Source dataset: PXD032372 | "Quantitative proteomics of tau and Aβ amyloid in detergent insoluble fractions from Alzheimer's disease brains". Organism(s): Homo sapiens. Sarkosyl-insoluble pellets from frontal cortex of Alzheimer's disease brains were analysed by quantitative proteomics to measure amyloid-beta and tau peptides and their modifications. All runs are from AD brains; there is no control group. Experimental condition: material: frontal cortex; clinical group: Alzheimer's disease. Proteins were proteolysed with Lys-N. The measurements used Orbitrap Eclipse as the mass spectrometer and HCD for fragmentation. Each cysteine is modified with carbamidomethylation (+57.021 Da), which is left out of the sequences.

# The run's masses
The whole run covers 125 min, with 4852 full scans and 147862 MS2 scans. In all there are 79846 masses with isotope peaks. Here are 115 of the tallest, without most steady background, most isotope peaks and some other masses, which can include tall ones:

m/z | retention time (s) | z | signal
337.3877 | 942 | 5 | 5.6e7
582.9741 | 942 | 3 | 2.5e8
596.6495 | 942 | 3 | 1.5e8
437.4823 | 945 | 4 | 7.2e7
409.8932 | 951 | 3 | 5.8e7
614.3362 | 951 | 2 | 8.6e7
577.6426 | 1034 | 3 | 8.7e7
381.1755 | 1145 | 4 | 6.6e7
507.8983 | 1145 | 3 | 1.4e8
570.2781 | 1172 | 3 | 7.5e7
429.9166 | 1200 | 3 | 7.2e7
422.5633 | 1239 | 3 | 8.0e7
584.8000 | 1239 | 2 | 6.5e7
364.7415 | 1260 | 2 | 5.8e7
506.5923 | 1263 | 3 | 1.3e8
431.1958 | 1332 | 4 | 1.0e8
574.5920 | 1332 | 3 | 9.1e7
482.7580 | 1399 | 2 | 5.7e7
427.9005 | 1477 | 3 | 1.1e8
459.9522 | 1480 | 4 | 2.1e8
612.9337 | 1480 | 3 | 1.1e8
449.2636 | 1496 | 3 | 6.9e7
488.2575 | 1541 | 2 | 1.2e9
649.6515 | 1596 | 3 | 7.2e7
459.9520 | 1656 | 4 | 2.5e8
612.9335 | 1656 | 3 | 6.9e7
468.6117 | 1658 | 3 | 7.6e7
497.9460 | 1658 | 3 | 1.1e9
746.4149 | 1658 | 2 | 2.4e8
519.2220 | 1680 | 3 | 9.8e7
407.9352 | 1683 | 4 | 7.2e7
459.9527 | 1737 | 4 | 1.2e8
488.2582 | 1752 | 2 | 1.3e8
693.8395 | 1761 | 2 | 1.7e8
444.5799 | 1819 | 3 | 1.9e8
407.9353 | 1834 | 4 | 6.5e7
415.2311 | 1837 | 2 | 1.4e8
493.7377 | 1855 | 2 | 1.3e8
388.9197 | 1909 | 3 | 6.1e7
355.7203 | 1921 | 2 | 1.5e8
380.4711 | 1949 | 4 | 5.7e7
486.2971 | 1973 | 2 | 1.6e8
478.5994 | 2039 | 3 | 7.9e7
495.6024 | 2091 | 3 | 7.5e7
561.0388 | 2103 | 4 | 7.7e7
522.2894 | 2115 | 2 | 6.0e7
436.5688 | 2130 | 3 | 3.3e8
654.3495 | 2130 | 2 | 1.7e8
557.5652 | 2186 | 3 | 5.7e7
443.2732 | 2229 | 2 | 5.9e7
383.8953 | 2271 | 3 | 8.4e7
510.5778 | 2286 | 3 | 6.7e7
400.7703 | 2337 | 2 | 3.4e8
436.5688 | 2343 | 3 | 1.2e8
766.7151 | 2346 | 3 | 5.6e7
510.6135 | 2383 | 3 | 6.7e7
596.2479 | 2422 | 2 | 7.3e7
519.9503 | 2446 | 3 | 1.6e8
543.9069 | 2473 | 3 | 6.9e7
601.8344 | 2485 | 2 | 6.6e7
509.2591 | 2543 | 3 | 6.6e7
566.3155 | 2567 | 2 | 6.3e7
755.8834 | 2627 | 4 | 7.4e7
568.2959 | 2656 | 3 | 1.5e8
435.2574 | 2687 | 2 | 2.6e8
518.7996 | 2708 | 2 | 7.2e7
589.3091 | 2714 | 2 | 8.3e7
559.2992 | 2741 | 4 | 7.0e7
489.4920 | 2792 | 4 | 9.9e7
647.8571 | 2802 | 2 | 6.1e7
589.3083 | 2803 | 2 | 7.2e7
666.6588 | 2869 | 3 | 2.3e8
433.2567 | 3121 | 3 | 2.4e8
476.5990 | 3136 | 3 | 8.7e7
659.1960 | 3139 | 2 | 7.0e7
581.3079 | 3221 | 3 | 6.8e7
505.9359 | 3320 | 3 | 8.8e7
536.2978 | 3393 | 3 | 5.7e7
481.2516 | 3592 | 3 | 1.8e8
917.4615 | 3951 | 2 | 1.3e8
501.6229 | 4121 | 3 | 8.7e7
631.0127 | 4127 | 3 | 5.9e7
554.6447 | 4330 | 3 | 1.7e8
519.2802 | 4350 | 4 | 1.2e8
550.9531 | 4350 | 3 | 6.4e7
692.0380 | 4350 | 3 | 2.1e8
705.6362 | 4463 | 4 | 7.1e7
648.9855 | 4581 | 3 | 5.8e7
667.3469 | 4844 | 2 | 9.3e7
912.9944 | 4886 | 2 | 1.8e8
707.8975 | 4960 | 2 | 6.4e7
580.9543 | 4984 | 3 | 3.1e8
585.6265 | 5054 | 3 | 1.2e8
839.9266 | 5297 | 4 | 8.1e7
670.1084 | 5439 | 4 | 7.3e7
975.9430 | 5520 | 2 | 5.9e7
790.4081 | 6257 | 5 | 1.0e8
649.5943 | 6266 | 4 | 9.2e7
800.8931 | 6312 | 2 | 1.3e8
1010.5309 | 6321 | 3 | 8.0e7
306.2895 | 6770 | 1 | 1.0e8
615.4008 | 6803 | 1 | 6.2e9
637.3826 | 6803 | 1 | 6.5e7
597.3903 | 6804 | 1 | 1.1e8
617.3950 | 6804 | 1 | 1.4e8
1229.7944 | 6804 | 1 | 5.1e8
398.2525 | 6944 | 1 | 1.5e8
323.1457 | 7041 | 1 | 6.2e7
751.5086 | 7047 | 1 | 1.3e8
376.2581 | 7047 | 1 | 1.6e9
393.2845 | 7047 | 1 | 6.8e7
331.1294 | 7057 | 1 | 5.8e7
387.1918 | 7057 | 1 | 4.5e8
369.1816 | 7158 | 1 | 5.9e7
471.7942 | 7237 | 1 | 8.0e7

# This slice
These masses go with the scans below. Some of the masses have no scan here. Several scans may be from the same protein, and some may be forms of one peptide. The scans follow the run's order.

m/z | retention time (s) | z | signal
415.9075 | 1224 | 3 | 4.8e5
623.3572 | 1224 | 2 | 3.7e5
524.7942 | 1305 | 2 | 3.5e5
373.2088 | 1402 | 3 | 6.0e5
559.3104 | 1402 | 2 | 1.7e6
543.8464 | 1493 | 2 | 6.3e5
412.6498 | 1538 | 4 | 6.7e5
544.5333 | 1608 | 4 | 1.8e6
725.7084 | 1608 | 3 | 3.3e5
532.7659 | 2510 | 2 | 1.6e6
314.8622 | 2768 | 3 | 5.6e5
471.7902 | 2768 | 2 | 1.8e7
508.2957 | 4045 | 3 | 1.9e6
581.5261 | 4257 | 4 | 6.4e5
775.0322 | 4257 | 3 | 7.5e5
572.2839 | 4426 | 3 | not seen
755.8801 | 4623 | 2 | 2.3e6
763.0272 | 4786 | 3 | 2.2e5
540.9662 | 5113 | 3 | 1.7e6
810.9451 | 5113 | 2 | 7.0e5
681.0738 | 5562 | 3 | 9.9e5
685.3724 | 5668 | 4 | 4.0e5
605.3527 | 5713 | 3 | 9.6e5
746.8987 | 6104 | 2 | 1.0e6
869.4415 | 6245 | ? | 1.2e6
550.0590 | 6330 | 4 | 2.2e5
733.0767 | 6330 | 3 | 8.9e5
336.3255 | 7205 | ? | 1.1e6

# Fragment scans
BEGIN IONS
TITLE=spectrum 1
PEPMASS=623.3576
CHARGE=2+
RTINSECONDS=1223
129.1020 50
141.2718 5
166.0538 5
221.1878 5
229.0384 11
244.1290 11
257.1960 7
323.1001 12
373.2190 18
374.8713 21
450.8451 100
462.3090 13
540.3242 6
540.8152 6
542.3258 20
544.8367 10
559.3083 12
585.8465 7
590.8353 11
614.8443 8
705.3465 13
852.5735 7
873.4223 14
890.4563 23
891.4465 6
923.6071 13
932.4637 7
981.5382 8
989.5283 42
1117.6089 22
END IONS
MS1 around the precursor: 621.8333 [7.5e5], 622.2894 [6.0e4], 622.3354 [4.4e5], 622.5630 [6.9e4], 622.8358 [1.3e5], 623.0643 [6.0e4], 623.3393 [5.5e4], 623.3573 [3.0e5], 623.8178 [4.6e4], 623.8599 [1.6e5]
What each peak is: y3 at 323.1001 | y10 at 1117.6089 | y10++ at 559.3083 | b2 at 257.1960 | b7 at 852.5735 | b8 at 923.6071 | b8++ at 462.3090 | b9++ at 542.3258 | y8-NH3 at 873.4223 | prec-NH3++ at 614.8443
Top candidate: KKVIRNIACSG
Conf.: high

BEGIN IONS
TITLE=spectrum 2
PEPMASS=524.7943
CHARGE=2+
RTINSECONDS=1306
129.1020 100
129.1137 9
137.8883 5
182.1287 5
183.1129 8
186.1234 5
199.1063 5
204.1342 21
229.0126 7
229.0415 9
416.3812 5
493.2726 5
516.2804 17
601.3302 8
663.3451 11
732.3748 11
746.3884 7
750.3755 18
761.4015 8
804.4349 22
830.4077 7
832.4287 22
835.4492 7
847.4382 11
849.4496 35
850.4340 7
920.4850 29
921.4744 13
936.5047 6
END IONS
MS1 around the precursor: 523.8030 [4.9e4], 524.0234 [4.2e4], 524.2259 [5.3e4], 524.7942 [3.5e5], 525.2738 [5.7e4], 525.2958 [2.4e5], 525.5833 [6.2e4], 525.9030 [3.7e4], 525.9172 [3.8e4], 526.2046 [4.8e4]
What each peak is: y2 at 204.1342 | y6 at 663.3451 | y7 at 750.3755 | y8 at 849.4496 | y9 at 920.4850 | b6 at 601.3302 | b7 at 732.3748 | y1-H2O at 129.1020 | y2-H2O at 186.1234 | y8-NH3 at 832.4287 | b2-H2O at 182.1287 | b2-NH3 at 183.1129 | prec-NH3++ at 516.2804
Top candidate: KAVSSQMIGK
Conf.: high

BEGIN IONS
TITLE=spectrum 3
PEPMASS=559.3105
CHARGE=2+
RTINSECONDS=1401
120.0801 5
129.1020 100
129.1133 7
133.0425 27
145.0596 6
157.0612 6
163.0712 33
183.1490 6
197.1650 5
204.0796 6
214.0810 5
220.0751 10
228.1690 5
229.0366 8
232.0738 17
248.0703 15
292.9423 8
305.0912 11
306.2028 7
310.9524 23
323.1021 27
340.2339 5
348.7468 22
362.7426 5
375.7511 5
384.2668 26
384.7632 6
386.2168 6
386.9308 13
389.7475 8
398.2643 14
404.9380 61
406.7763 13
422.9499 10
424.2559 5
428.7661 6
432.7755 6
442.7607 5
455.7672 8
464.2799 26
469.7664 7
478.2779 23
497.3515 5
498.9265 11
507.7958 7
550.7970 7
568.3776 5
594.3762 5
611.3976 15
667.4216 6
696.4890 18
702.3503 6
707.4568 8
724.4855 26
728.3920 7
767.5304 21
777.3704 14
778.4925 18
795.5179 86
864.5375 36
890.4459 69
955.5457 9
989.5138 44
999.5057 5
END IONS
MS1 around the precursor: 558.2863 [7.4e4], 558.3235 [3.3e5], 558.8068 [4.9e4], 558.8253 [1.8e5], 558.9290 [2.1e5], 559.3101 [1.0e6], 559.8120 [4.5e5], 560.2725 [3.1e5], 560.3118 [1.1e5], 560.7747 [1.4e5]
Relative to scan 1, this peptide measures about 128.09 Da lighter. The peaks in common include scan 1's y3. Shifted by that mass, divided by the ion's charge: scan 1's b7 to 724.4855 (b6 here), b8 to 795.5179 (b7 here), b8++ to 398.2643 (b7++ here), b9++ to 478.2779 (b8++ here), y10 to 989.5138 (y9 here).
What each peak is: y2 at 163.0712 | y3 at 323.1021 | y7 at 777.3704 | y8 at 890.4459 | y9 at 989.5138 | b2 at 228.1690 | b4 at 497.3515 | b5 at 611.3976 | b5++ at 306.2028 | b6 at 724.4855 | b6++ at 362.7426 | b7 at 795.5179 | b7++ at 398.2643 | b8 at 955.5457 | b8++ at 478.2779 | y2-H2O at 145.0596 | y3-H2O at 305.0912 | b5-NH3 at 594.3762 | b6-NH3 at 707.4568 | b7-NH3 at 778.4925 | b7-NH3++ at 389.7475 | b8-NH3++ at 469.7664 | a6 at 696.4890 | prec-NH3++ at 550.7970 | int AC-CO at 204.0796 | int CS-CO at 220.0751 | int AC at 232.0738 | int CS at 248.0703 | Imm-R at 129.1133 | Imm-C(cam) at 133.0425
Top candidate: KVIRNIACSG
Conf.: high

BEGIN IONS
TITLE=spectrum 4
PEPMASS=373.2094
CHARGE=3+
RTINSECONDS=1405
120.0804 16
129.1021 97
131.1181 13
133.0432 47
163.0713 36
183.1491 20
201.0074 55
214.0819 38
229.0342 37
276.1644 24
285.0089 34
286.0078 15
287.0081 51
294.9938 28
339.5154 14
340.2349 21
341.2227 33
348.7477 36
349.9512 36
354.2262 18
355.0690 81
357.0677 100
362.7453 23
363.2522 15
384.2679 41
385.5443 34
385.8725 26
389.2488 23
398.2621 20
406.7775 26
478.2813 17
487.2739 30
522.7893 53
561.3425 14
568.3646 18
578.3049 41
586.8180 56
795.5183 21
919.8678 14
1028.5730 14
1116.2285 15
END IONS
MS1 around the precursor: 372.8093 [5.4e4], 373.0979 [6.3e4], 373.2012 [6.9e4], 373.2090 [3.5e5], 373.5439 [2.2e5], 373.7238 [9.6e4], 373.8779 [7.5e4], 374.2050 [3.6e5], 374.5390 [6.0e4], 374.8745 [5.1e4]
The same neutral mass as scan 3, in a different charge state and at about the same time. Recurring here: scan 3's b6++, b7, b7++, b8++ and y2.
What each peak is: y2 at 163.0713 | b6++ at 362.7453 | b7 at 795.5183 | b7++ at 398.2621 | b8++ at 478.2813 | Imm-C(cam) at 133.0432
Top candidate: KVIRNIACSG
Conf.: fairly high

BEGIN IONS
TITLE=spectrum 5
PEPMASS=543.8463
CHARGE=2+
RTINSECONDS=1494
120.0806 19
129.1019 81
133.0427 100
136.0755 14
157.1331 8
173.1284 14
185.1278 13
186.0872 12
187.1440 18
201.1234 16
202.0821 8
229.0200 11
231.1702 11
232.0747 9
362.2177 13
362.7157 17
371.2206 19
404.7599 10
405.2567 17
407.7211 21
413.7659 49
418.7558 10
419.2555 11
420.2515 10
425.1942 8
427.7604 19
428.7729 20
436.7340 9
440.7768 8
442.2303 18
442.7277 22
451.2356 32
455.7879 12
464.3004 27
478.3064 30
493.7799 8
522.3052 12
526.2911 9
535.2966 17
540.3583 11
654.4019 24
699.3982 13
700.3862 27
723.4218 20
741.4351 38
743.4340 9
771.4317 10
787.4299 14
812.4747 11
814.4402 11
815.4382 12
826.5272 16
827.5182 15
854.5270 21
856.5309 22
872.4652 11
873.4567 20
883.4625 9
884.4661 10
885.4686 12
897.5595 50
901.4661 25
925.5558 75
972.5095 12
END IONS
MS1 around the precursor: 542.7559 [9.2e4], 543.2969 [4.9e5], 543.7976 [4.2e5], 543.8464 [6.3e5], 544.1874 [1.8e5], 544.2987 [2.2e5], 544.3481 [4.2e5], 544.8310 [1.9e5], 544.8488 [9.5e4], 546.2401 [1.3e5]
What each peak is: y2 at 231.1702 | b8 at 856.5309 | b8++ at 428.7729 | b9++ at 478.3064 | y7-H2O at 699.3982 | y7-NH3 at 700.3862 | y8-H2O at 812.4747 | b8-NH3++ at 420.2515
Top candidate: KKLGSKDVVI
Conf.: low

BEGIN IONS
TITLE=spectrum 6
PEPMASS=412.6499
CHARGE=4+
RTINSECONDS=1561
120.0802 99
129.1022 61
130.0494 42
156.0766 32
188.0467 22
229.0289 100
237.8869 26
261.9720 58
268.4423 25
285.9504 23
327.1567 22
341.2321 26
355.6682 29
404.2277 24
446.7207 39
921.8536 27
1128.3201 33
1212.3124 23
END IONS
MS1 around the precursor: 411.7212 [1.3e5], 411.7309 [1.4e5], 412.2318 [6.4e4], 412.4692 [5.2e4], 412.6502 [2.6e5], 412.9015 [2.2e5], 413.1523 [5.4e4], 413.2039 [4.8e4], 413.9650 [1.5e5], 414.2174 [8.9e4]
What each peak is: none
Top candidate: unassigned

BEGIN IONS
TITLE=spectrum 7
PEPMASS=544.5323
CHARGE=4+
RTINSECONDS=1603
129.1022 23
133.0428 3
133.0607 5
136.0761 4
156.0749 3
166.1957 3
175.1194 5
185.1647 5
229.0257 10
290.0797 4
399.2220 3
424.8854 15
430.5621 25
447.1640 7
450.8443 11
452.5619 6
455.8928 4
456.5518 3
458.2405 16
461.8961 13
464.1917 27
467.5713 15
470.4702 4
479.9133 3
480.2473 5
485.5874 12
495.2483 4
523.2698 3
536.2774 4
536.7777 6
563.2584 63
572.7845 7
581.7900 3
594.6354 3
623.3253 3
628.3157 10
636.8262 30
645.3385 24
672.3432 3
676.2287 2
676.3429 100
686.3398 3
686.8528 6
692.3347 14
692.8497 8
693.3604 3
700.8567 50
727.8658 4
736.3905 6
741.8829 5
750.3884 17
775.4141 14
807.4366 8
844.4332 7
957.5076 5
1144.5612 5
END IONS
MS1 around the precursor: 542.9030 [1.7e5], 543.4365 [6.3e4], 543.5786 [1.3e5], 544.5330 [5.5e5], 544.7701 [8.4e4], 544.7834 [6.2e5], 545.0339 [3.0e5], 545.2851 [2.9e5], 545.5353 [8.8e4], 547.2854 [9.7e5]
What each peak is: y1 at 175.1194 | y3 at 464.1917 | y4 at 563.2584 | y5 at 676.3429 | y6 at 775.4141 | b11++ at 636.8262 | b11+++ at 424.8854 | b12++ at 700.8567 | b12+++ at 467.5713 | b13++ at 750.3884 | y3-NH3 at 447.1640 | b11-NH3++ at 628.3157 | b12-NH3++ at 692.3347 | b13-NH3++ at 741.8829 | int CE at 290.0797 | Imm-C(cam) at 133.0428
Top candidate: KQTGEKGRICNQVLVCER
Conf.: fairly high

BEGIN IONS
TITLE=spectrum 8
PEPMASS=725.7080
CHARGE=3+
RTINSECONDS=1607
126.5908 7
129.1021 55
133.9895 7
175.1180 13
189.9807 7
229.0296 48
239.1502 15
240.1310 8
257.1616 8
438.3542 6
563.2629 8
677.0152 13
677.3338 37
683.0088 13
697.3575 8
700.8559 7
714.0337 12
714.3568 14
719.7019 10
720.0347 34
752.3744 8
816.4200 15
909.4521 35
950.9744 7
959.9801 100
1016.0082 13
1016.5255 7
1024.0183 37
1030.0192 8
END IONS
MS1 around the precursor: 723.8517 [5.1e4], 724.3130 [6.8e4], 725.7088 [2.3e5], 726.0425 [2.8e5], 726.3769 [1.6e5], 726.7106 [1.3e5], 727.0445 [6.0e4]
The same neutral mass as scan 7, in a different charge state and at about the same time. Shared peaks include that scan's b12++, y1 and y4.
What each peak is: y1 at 175.1180 | y4 at 563.2629 | y12++ at 752.3744 | y13++ at 816.4200 | y15++ at 909.4521 | y16++ at 959.9801 | y17++ at 1024.0183 | y17+++ at 683.0088 | b2 at 257.1616 | b12++ at 700.8559 | y16-H2O++ at 950.9744 | b2-H2O at 239.1502 | b2-NH3 at 240.1310 | prec-H2O+++ at 719.7019 | prec-NH3+++ at 720.0347
Top candidate: KQTGEKGRICNQVLVCER
Conf.: fairly high

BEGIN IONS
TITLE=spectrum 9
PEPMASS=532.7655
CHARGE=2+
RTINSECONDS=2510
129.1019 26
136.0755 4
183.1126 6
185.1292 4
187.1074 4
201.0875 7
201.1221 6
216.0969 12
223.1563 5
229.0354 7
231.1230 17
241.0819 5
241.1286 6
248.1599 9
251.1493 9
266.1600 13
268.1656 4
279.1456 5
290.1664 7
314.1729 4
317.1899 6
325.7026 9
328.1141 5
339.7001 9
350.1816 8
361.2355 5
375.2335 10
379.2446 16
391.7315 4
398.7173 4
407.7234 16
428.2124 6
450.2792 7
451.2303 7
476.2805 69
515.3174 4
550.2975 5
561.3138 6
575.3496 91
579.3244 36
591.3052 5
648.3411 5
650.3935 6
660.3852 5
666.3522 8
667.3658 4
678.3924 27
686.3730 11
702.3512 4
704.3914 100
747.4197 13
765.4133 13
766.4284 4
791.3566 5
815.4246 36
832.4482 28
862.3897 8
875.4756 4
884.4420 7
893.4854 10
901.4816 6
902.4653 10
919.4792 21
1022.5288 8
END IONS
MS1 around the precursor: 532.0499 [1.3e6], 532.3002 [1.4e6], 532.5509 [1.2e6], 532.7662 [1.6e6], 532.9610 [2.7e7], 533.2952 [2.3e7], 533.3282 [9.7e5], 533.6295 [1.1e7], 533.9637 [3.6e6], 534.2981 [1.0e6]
What each peak is: b4 at 428.2124 | b7 at 791.3566 | b8 at 862.3897 | y2-H2O at 185.1292 | Imm-Y at 136.0755
Top candidate: KSPDEAYAIA
Conf.: very low
Likely co-fragmented peptide: KHIAEVSQEVTRSL [z=3] - b2 at 266.1600 | y3 at 375.2335 | b3 at 379.2446 | b4 at 450.2792 | y4 at 476.2805 | y5 at 575.3496 | b5 at 579.3244 | b6 at 678.3924 | y6 at 704.3914 | y7 at 832.4482 | b8 at 893.4854 | y8 at 919.4792 | b9 at 1022.5288

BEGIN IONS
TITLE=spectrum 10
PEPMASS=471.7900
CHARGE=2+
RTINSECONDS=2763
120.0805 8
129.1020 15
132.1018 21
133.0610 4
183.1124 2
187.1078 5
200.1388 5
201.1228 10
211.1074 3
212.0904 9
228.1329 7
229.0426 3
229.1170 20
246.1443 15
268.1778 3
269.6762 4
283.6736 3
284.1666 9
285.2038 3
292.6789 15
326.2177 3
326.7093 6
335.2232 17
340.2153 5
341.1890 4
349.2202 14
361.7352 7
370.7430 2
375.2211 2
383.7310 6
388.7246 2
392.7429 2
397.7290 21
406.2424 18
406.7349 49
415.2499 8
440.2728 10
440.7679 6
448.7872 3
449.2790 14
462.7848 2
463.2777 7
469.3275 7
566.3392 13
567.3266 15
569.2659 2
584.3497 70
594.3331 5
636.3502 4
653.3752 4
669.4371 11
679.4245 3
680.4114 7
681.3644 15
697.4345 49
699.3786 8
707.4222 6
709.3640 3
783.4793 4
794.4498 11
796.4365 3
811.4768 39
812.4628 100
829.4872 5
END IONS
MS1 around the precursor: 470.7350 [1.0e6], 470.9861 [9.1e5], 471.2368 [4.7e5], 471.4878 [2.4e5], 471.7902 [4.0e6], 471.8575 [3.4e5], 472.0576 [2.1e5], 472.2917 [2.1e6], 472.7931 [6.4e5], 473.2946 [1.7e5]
What each peak is: y1 at 132.1018 | y2 at 246.1443 | b2 at 285.2038 | b4 at 469.3275 | b5 at 584.3497 | b5++ at 292.6789 | b6 at 697.4345 | b6++ at 349.2202 | b7 at 811.4768 | b7++ at 406.2424 | y2-H2O at 228.1329 | y2-NH3 at 229.1170 | b2-NH3 at 268.1778 | b5-H2O at 566.3392 | b5-NH3 at 567.3266 | b5-H2O++ at 283.6736 | b5-NH3++ at 284.1666 | b6-H2O at 679.4245 | b6-NH3 at 680.4114 | b6-H2O++ at 340.2153 | b7-NH3 at 794.4498 | b7-NH3++ at 397.7290 | a6 at 669.4371 | a7 at 783.4793 | prec-H2O++ at 462.7848 | prec-NH3++ at 463.2777
Top candidate: KRALDLNL
Conf.: high

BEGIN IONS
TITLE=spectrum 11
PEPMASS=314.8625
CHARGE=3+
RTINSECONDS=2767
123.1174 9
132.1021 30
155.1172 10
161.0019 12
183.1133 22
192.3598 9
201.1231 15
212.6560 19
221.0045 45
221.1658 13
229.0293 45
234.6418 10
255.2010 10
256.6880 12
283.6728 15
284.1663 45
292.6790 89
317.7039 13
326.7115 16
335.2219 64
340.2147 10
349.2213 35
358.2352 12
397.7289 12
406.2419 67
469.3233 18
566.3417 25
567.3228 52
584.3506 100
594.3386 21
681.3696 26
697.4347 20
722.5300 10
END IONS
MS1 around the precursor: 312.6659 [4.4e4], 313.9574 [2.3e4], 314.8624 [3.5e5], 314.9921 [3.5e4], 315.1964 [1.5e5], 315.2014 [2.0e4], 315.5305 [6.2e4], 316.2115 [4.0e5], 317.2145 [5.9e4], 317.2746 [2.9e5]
Same neutral mass as scan 10, at another charge and at about the same time. Shared peaks include that scan's b4, b5, b5++, b6, b6++, b7++ and y1.
What each peak is: y1 at 132.1021 | b4 at 469.3233 | b5 at 584.3506 | b5++ at 292.6790 | b6 at 697.4347 | b6++ at 349.2213 | b7++ at 406.2419 | b5-H2O at 566.3417 | b5-NH3 at 567.3228 | b5-H2O++ at 283.6728 | b5-NH3++ at 284.1663 | b6-H2O++ at 340.2147 | b7-NH3++ at 397.7289
Top candidate: KRALDLNL
Conf.: fairly high

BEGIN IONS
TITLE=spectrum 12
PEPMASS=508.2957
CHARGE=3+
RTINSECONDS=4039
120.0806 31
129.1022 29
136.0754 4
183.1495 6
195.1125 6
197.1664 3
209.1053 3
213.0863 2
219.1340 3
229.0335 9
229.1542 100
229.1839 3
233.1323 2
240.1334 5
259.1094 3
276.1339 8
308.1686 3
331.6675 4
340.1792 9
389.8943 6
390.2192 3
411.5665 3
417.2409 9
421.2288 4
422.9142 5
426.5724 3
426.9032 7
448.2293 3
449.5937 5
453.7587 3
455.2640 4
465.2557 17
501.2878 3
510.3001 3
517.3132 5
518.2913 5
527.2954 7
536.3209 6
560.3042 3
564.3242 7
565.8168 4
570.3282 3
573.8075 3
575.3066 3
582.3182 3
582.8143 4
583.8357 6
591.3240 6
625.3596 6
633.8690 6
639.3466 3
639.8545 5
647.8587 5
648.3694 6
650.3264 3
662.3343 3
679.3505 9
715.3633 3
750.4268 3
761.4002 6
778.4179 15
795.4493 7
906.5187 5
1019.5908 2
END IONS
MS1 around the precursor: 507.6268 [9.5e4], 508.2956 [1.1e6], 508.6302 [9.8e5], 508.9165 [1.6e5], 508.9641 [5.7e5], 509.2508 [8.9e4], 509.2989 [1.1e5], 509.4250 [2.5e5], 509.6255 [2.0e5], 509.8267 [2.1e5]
What each peak is: y2 at 229.1542 | y11++ at 633.8690 | y11+++ at 422.9142 | b4 at 465.2557 | b4++ at 233.1323 | b5 at 564.3242 | b6 at 679.3505 | b6++ at 340.1792 | b7 at 778.4179 | b8 at 906.5187 | b8++ at 453.7587 | b9++ at 527.2954 | b10++ at 591.3240 | b11++ at 647.8587 | b2-NH3 at 240.1334 | b2-H2O++ at 120.0806 | b4-NH3 at 448.2293 | b6-NH3++ at 331.6675 | b7-NH3 at 761.4002 | b9-H2O++ at 518.2913 | b10-H2O++ at 582.3182 | b10-NH3++ at 582.8143 | b11-NH3++ at 639.3466 | a7 at 750.4268 | int FQ at 276.1339 | int AHV at 308.1686 | int KFQL at 517.3132
Top candidate: KQAHVDVKFQLPI
Conf.: high

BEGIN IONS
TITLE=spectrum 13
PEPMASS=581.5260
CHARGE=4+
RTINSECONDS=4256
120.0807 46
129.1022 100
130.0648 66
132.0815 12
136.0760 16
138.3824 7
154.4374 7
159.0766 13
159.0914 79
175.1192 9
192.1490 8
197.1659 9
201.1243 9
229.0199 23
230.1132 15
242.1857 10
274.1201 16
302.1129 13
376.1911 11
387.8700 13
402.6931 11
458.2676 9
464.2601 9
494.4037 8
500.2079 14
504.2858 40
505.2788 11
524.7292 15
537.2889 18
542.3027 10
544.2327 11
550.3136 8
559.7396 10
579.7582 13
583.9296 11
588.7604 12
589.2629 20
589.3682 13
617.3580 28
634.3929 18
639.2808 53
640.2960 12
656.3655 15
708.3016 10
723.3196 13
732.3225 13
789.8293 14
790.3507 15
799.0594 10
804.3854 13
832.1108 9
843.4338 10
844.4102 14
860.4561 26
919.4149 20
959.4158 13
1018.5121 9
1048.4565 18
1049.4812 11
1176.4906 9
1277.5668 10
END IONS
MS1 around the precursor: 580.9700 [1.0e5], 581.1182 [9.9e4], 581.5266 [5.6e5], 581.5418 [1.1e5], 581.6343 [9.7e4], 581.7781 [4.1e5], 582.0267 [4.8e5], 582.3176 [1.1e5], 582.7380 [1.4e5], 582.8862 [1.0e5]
What each peak is: y7 at 804.3854 | y7++ at 402.6931 | y8 at 919.4149 | y9 at 1048.4565 | y9++ at 524.7292 | y10 at 1176.4906 | y10++ at 588.7604 | y11 at 1277.5668 | y11++ at 639.2808 | y12++ at 732.3225 | y13++ at 789.8293 | b2 at 242.1857 | b4 at 504.2858 | b5 at 617.3580 | b7 at 860.4561 | y10-H2O++ at 579.7582 | y12-H2O++ at 723.3196 | y16-NH3++ at 959.4158 | b7-NH3 at 843.4338 | a5 at 589.3682 | int TQ at 230.1132 | int DW-CO at 274.1201 | int DW at 302.1129 | Imm-F at 120.0807 | Imm-W at 159.0914
Top candidate: KIFDLQDWTQEDERDKDAA
Conf.: high

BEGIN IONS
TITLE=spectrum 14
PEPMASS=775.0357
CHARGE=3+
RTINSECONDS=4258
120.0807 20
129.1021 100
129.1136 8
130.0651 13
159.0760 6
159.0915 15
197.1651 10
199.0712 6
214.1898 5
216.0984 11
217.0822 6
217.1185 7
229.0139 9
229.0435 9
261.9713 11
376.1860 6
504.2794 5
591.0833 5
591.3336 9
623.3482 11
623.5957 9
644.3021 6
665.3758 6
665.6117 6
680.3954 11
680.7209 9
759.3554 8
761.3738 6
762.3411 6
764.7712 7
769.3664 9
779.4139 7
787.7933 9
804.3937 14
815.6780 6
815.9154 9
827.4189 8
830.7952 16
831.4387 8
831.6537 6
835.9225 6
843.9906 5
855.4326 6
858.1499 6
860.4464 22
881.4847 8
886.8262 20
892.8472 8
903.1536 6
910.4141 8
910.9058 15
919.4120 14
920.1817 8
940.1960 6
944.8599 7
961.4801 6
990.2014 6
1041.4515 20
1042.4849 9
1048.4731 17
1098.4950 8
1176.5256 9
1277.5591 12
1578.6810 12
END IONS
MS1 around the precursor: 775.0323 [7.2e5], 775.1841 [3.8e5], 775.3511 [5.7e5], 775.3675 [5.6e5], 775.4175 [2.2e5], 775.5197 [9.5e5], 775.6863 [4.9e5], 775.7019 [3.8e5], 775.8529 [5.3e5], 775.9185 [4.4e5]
The same neutral mass as scan 13, in a different charge state and at about the same time. The peaks in common include scan 13's b4, b7, y7, y8, y9 and y11.
What each peak is: y7 at 804.3937 | y8 at 919.4120 | y9 at 1048.4731 | y10 at 1176.5256 | y11 at 1277.5591 | y13 at 1578.6810 | y15++ at 910.4141 | y17++ at 1041.4515 | b4 at 504.2794 | b7 at 860.4464 | a2 at 214.1898 | prec-NH3+++ at 769.3664 | int IFD at 376.1860 | Imm-F at 120.0807 | Imm-R at 129.1136 | Imm-W at 159.0915
Top candidate: KIFDLQDWTQEDERDKDAA
Conf.: high

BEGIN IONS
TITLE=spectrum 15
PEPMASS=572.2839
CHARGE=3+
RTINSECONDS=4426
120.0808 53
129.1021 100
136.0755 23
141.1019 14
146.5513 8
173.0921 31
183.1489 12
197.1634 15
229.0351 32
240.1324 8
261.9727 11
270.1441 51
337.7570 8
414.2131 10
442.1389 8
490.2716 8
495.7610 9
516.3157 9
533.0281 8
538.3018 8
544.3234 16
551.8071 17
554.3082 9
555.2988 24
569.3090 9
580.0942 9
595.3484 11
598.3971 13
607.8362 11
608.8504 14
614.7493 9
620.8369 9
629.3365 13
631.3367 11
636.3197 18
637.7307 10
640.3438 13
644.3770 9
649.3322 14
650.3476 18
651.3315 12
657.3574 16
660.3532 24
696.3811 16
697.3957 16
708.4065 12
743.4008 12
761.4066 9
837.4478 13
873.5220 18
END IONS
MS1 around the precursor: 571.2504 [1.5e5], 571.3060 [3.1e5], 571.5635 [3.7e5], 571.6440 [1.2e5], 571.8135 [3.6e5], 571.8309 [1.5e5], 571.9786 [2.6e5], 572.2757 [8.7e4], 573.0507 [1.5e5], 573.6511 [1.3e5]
What each peak is: none
Top candidate: unidentified

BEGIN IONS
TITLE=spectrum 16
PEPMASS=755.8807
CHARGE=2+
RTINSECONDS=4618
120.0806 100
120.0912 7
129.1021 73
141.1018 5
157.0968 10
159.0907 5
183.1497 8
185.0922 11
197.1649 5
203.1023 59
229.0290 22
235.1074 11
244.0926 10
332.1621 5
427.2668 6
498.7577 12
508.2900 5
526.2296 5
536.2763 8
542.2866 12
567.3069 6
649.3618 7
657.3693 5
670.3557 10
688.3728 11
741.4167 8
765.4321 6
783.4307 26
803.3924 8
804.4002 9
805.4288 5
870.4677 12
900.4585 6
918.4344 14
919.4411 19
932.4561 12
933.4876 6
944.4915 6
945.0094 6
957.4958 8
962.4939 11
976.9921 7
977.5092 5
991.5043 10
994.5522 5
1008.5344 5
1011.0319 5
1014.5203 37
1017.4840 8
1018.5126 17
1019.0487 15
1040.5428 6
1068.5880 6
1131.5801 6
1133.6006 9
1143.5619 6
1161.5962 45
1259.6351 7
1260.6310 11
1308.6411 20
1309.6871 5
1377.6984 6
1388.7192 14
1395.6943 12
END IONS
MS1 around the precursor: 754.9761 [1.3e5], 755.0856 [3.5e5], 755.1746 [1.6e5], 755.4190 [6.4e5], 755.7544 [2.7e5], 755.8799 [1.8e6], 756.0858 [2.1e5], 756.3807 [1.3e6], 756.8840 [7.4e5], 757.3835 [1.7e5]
What each peak is: y2 at 203.1023 | b4 at 427.2668 | b5 at 542.2866 | b6 at 670.3557 | b7 at 783.4307 | b8 at 870.4677 | b9 at 957.4958 | b10 at 1014.5203 | b11 at 1161.5962 | b12 at 1308.6411 | b13 at 1395.6943 | y2-H2O at 185.0922 | y3-H2O at 332.1621 | b7-H2O at 765.4321 | b10-H2O++ at 498.7577 | b11-H2O at 1143.5619 | b13-H2O at 1377.6984 | a11 at 1133.6006 | int FS at 235.1074 | int DQ at 244.0926 | Imm-F at 120.0806
Top candidate: KQAVDQISSGFFSP
Conf.: high

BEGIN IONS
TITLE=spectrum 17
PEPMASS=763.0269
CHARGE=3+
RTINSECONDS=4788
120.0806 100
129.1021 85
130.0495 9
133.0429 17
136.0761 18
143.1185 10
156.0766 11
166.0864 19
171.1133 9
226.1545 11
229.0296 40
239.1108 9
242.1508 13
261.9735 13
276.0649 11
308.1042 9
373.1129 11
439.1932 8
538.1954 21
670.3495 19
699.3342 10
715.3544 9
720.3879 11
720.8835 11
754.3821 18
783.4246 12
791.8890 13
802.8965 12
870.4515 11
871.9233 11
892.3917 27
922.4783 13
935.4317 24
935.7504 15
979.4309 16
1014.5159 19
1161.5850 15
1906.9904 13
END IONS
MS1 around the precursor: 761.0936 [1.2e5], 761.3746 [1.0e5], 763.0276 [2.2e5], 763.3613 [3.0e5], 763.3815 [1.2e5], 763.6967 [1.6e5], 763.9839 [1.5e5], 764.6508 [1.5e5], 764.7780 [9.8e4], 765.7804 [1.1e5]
Against scan 16, this peptide measures about 776.31 Da heavier. Shared peaks include scan 16's b6, b7, b8, b10 and b11. Shifted by that mass: scan 16's y2 to 979.4309 (y8 here).
What each peak is: y1 at 166.0864 | y4 at 538.1954 | y7 at 892.3917 | y8 at 979.4309 | b6 at 670.3495 | b7 at 783.4246 | b8 at 870.4515 | b10 at 1014.5159 | b11 at 1161.5850 | y2-H2O at 308.1042 | b2-H2O++ at 120.0806 | int SGFF at 439.1932 | Imm-C(cam) at 133.0429
Top candidate: KQAVDQISSGFFSPKEPDCF
Conf.: fairly high

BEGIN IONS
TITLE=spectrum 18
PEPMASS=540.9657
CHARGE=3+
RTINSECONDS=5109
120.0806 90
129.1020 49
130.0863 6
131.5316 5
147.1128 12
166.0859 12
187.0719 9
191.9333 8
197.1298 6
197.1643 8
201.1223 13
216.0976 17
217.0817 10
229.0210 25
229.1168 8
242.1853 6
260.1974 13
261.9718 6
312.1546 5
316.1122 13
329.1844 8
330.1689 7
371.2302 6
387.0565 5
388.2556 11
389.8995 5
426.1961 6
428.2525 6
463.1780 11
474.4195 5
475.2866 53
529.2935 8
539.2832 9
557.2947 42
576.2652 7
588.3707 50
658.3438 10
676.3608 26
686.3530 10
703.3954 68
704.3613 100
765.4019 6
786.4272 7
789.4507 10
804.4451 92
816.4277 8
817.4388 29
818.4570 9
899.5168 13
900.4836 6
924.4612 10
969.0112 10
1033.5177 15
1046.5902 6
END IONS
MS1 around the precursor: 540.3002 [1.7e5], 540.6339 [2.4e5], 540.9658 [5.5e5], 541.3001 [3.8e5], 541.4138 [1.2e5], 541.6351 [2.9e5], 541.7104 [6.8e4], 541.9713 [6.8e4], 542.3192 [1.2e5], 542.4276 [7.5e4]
What each peak is: y1 at 147.1128 | y2 at 260.1974 | y3 at 388.2556 | y4 at 475.2866 | y5 at 588.3707 | y6 at 703.3954 | y7 at 804.4451 | b2 at 242.1853 | b4 at 428.2525 | b5 at 557.2947 | b6 at 704.3613 | b7 at 817.4388 | b9 at 1033.5177 | y1-H2O at 129.1020 | y1-NH3 at 130.0863 | y3-NH3 at 371.2302 | y7-H2O at 786.4272 | y8-H2O at 899.5168 | y9-H2O at 1046.5902 | b5-H2O at 539.2832 | b6-H2O at 686.3530 | b8-H2O at 900.4836 | a5 at 529.2935 | a6 at 676.3608 | a7 at 789.4507 | int GE at 187.0719 | int LS at 201.1223 | int SQ at 216.0976 | int TD at 217.0817 | int DL at 229.1168 | int GEE at 316.1122 | int LSQ at 329.1844 | int GEEF at 463.1780 | Imm-F at 120.0806
Top candidate: KIGEEFLTDLSQLK
Conf.: high

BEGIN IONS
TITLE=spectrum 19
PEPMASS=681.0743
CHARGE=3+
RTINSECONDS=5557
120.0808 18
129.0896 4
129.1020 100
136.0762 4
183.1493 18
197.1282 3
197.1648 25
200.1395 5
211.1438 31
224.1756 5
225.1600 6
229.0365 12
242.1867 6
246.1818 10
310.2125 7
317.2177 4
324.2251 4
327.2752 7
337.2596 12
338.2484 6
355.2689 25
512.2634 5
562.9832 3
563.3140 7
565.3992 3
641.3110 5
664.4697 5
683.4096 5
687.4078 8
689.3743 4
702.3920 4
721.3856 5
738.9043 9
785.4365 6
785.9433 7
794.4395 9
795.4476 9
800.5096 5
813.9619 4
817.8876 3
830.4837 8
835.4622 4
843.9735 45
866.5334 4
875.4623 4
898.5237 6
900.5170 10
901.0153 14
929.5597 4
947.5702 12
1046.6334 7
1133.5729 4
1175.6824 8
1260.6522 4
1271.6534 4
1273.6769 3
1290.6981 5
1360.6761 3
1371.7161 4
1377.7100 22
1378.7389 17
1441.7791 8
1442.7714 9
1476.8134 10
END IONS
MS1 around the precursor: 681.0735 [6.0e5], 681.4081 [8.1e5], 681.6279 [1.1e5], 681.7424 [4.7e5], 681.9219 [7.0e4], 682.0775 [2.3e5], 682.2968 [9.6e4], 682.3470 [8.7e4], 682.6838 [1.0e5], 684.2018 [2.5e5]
What each peak is: y2 at 246.1818 | y3 at 317.2177 | y6 at 687.4078 | y7 at 800.5096 | y8 at 947.5702 | y9 at 1046.6334 | y10 at 1175.6824 | y11 at 1290.6981 | y12 at 1377.7100 | y12++ at 689.3743 | y13 at 1476.8134 | y13++ at 738.9043 | y14++ at 795.4476 | y15++ at 843.9735 | y15+++ at 562.9832 | y16++ at 900.5170 | b2 at 242.1867 | b3 at 355.2689 | b5 at 565.3992 | b6 at 664.4697 | b8 at 866.5334 | b16++ at 898.5237 | y8-H2O at 929.5597 | y11-NH3 at 1273.6769 | y15-NH3++ at 835.4622 | b2-H2O at 224.1756 | b2-NH3 at 225.1600 | b3-H2O at 337.2596 | b3-NH3 at 338.2484 | b6-NH3++ at 324.2251 | a3 at 327.2752 | int LP-CO at 183.1493 | int AK at 200.1395 | int LP at 211.1438 | int PLV at 310.2125 | int PLVSDE at 641.3110 | Imm-F at 120.0808 | y16++ isotope at 901.0153
Top candidate: KLLPLVSDEVFIRDVAKV
Conf.: high

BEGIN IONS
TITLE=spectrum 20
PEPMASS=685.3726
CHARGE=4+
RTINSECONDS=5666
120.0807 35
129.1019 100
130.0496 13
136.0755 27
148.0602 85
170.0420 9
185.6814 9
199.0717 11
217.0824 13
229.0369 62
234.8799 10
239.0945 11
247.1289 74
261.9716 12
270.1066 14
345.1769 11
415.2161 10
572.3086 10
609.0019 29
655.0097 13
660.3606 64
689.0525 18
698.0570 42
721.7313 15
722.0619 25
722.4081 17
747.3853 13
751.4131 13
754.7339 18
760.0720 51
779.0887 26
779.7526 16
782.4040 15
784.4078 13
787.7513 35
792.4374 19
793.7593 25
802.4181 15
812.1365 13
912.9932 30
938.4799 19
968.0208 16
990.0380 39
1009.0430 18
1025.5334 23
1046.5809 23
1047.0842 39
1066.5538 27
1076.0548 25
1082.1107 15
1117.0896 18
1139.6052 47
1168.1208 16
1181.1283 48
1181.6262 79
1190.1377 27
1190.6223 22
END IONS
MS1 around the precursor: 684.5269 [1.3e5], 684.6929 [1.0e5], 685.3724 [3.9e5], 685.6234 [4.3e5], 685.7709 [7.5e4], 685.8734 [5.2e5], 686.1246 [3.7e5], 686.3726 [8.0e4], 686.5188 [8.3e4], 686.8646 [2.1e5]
What each peak is: y1 at 148.0602 | y2 at 247.1289 | y20+++ at 779.7526 | b3 at 345.1769 | b15++ at 912.9932 | b15+++ at 609.0019 | b17++ at 990.0380 | b17+++ at 660.3606 | b18++ at 1046.5809 | b18+++ at 698.0570 | b19++ at 1082.1107 | b19+++ at 721.7313 | b20++ at 1139.6052 | b20+++ at 760.0720 | b21++ at 1190.1377 | b21+++ at 793.7593 | y1-H2O at 130.0496 | b21-H2O++ at 1181.1283 | b21-NH3++ at 1181.6262 | int TN(+0.98)-H2O at 199.0717 | int TN(+0.98) at 217.0824 | b19+++ isotope at 722.0619 | b18++ isotope at 1047.0842
Top candidate: KTN(+0.98)GITPRRWLLLCNPGLADTIVE
Conf.: medium

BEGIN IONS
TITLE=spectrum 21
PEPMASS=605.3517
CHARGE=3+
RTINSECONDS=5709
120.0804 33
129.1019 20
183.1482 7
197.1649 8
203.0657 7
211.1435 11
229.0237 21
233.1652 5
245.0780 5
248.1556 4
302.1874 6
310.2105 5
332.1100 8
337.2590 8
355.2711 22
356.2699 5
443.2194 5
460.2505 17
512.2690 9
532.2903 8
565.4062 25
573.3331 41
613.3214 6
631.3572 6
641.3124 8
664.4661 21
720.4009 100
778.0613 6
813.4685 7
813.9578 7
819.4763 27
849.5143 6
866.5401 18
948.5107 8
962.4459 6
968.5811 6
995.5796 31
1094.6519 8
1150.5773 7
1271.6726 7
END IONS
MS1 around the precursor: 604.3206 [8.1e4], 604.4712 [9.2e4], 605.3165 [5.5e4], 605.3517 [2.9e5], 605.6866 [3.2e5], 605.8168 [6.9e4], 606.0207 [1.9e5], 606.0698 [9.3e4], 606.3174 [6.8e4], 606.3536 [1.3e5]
Against scan 19, the neutral mass is about 227.17 Da lighter. Recurring here: scan 19's b3, b5, b6 and b8. Moved by the same mass: that scan's y6 to 460.2505 (y4 here), y7 to 573.3331 (y5 here), y8 to 720.4009 (y6 here), y9 to 819.4763 (y7 here), y10 to 948.5107 (y8 here).
What each peak is: y4 at 460.2505 | y5 at 573.3331 | y6 at 720.4009 | y7 at 819.4763 | y8 at 948.5107 | y10 at 1150.5773 | b3 at 355.2711 | b5 at 565.4062 | b6 at 664.4661 | b8 at 866.5401 | b9 at 995.5796 | b10 at 1094.6519 | b14++ at 813.4685 | y4-NH3 at 443.2194 | b3-H2O at 337.2590 | b8-NH3 at 849.5143 | int LP-CO at 183.1482 | int SD at 203.0657 | int LP at 211.1435 | int DE at 245.0780 | int PLV at 310.2105 | int SDE at 332.1100 | int PLVSD at 512.2690 | int FIRD at 532.2903 | int PLVSDE at 641.3124 | Imm-F at 120.0804
Top candidate: KLLPLVSDEVFIRDVA
Conf.: high

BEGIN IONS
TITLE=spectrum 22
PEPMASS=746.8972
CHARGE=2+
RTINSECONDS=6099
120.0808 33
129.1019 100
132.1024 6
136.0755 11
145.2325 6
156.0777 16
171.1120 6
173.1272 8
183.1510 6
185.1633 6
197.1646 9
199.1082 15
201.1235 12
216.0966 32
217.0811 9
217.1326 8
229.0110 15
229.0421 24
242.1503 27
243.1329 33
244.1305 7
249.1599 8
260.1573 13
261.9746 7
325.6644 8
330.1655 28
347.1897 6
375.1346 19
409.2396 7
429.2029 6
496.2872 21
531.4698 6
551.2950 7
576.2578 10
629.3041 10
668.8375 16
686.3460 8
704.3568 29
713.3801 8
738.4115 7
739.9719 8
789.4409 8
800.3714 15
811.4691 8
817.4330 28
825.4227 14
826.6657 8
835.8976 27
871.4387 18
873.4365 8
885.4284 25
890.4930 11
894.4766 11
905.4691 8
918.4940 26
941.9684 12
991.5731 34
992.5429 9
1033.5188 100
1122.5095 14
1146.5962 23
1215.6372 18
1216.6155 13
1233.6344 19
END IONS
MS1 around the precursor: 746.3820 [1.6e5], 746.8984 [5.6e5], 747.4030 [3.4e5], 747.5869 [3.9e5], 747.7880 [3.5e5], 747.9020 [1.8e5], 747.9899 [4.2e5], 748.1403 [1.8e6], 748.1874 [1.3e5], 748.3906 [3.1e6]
Against scan 18, the neutral mass is about 128.10 Da lighter. The peaks in common include that scan's b6, b7 and b9. Shifted by that mass: that scan's y2 to 132.1024 (y1 here), y3 to 260.1573 (y2 here), y4 to 347.1897 (y3 here).
What each peak is: y1 at 132.1024 | y2 at 260.1573 | y3 at 347.1897 | y7 at 789.4409 | b6 at 704.3568 | b7 at 817.4330 | b8 at 918.4940 | b9 at 1033.5188 | b10 at 1146.5962 | b11 at 1233.6344 | y2-H2O at 242.1503 | y2-NH3 at 243.1329 | y3-NH3 at 330.1655 | b6-H2O at 686.3460 | b11-H2O at 1215.6372 | b11-NH3 at 1216.6155 | a8 at 890.4930 | Imm-F at 120.0808
Top candidate: KIGEEFLTDLSQL
Conf.: high

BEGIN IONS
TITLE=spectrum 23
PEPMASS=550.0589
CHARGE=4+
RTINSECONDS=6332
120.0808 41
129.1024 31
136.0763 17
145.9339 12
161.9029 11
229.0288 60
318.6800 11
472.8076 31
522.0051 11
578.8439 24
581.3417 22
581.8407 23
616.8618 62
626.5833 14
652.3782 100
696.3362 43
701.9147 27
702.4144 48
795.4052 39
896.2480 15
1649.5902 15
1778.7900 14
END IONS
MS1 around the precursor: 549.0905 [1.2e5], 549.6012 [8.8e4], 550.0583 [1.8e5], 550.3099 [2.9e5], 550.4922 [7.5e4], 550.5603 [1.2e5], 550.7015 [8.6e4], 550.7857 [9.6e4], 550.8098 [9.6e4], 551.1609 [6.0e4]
What each peak is: y9++ at 581.3417 | y10++ at 616.8618 | y11++ at 652.3782 | y12++ at 701.9147 | b5 at 696.3362 | b6 at 795.4052 | b2-H2O++ at 120.0808 | Imm-Y at 136.0763 | y9++ isotope at 581.8407
Top candidate: KQEYFVVAATLQDIIRRF
Conf.: fairly high

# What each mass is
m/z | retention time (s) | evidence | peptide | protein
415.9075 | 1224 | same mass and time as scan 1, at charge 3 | KKVIRNIACSG | PYGB
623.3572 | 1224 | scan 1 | KKVIRNIACSG | PYGB
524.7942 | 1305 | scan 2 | KAVSSQMIGK | SUCLA2
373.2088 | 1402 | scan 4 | KVIRNIACSG | PYGB
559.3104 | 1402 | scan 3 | KVIRNIACSG | PYGB
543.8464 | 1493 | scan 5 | KKLGSKDVVI (uncertain) | SUCLA2, if the peptide is right
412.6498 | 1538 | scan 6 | unlabelled | -
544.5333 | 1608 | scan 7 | KQTGEKGRICNQVLVCER | SUCLA2
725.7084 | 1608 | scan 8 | KQTGEKGRICNQVLVCER | SUCLA2
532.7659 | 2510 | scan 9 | KSPDEAYAIA (only a guess) | SUCLA2, if the peptide is right
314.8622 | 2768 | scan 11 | KRALDLNL | UQCRB
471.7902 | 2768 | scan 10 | KRALDLNL | UQCRB
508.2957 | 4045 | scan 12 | KQAHVDVKFQLPI | SUCLA2
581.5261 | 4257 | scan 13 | KIFDLQDWTQEDERDKDAA | SUCLA2
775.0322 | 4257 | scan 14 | KIFDLQDWTQEDERDKDAA | SUCLA2
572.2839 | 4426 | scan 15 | unlabelled | -
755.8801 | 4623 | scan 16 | KQAVDQISSGFFSP | PYGB
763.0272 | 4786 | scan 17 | KQAVDQISSGFFSPKEPDCF | PYGB
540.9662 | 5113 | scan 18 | KIGEEFLTDLSQLK | PYGB
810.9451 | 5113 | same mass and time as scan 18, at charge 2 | KIGEEFLTDLSQLK | PYGB
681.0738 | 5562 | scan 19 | KLLPLVSDEVFIRDVAKV | PYGB
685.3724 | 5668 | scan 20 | KTN(+0.98)GITPRRWLLLCNPGLADTIVE (uncertain) | PYGB, if the peptide is right
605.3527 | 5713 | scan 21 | KLLPLVSDEVFIRDVA | PYGB
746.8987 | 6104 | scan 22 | KIGEEFLTDLSQL | PYGB
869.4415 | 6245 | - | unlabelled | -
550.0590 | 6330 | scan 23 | KQEYFVVAATLQDIIRRF | PYGB (or a close relative)
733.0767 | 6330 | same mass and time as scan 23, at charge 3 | KQEYFVVAATLQDIIRRF | PYGB (or a close relative)
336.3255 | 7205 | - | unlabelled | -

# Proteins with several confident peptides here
- Scans 1, 3, 4, 16, 17, 18, 19, 21, 22 and 23: 9 peptides of Glycogen phosphorylase, brain form (PYGB, P11216). These scans cover residues 295-312, 507-538, 740-759 and 800-810 of its 843 residues. 1 of the peptides could also come from a close relative. Scan 20 may belong here too.
- Scans 2, 7, 8, 12, 13 and 14: 4 peptides of Succinate--CoA ligase [ADP-forming] subunit beta, mitochondrial (SUCLA2, Q9P2R7). These scans cover residues 129-138, 143-160, 287-305 and 451-463 of its 463 residues. Scans 5 and 9 may belong here too.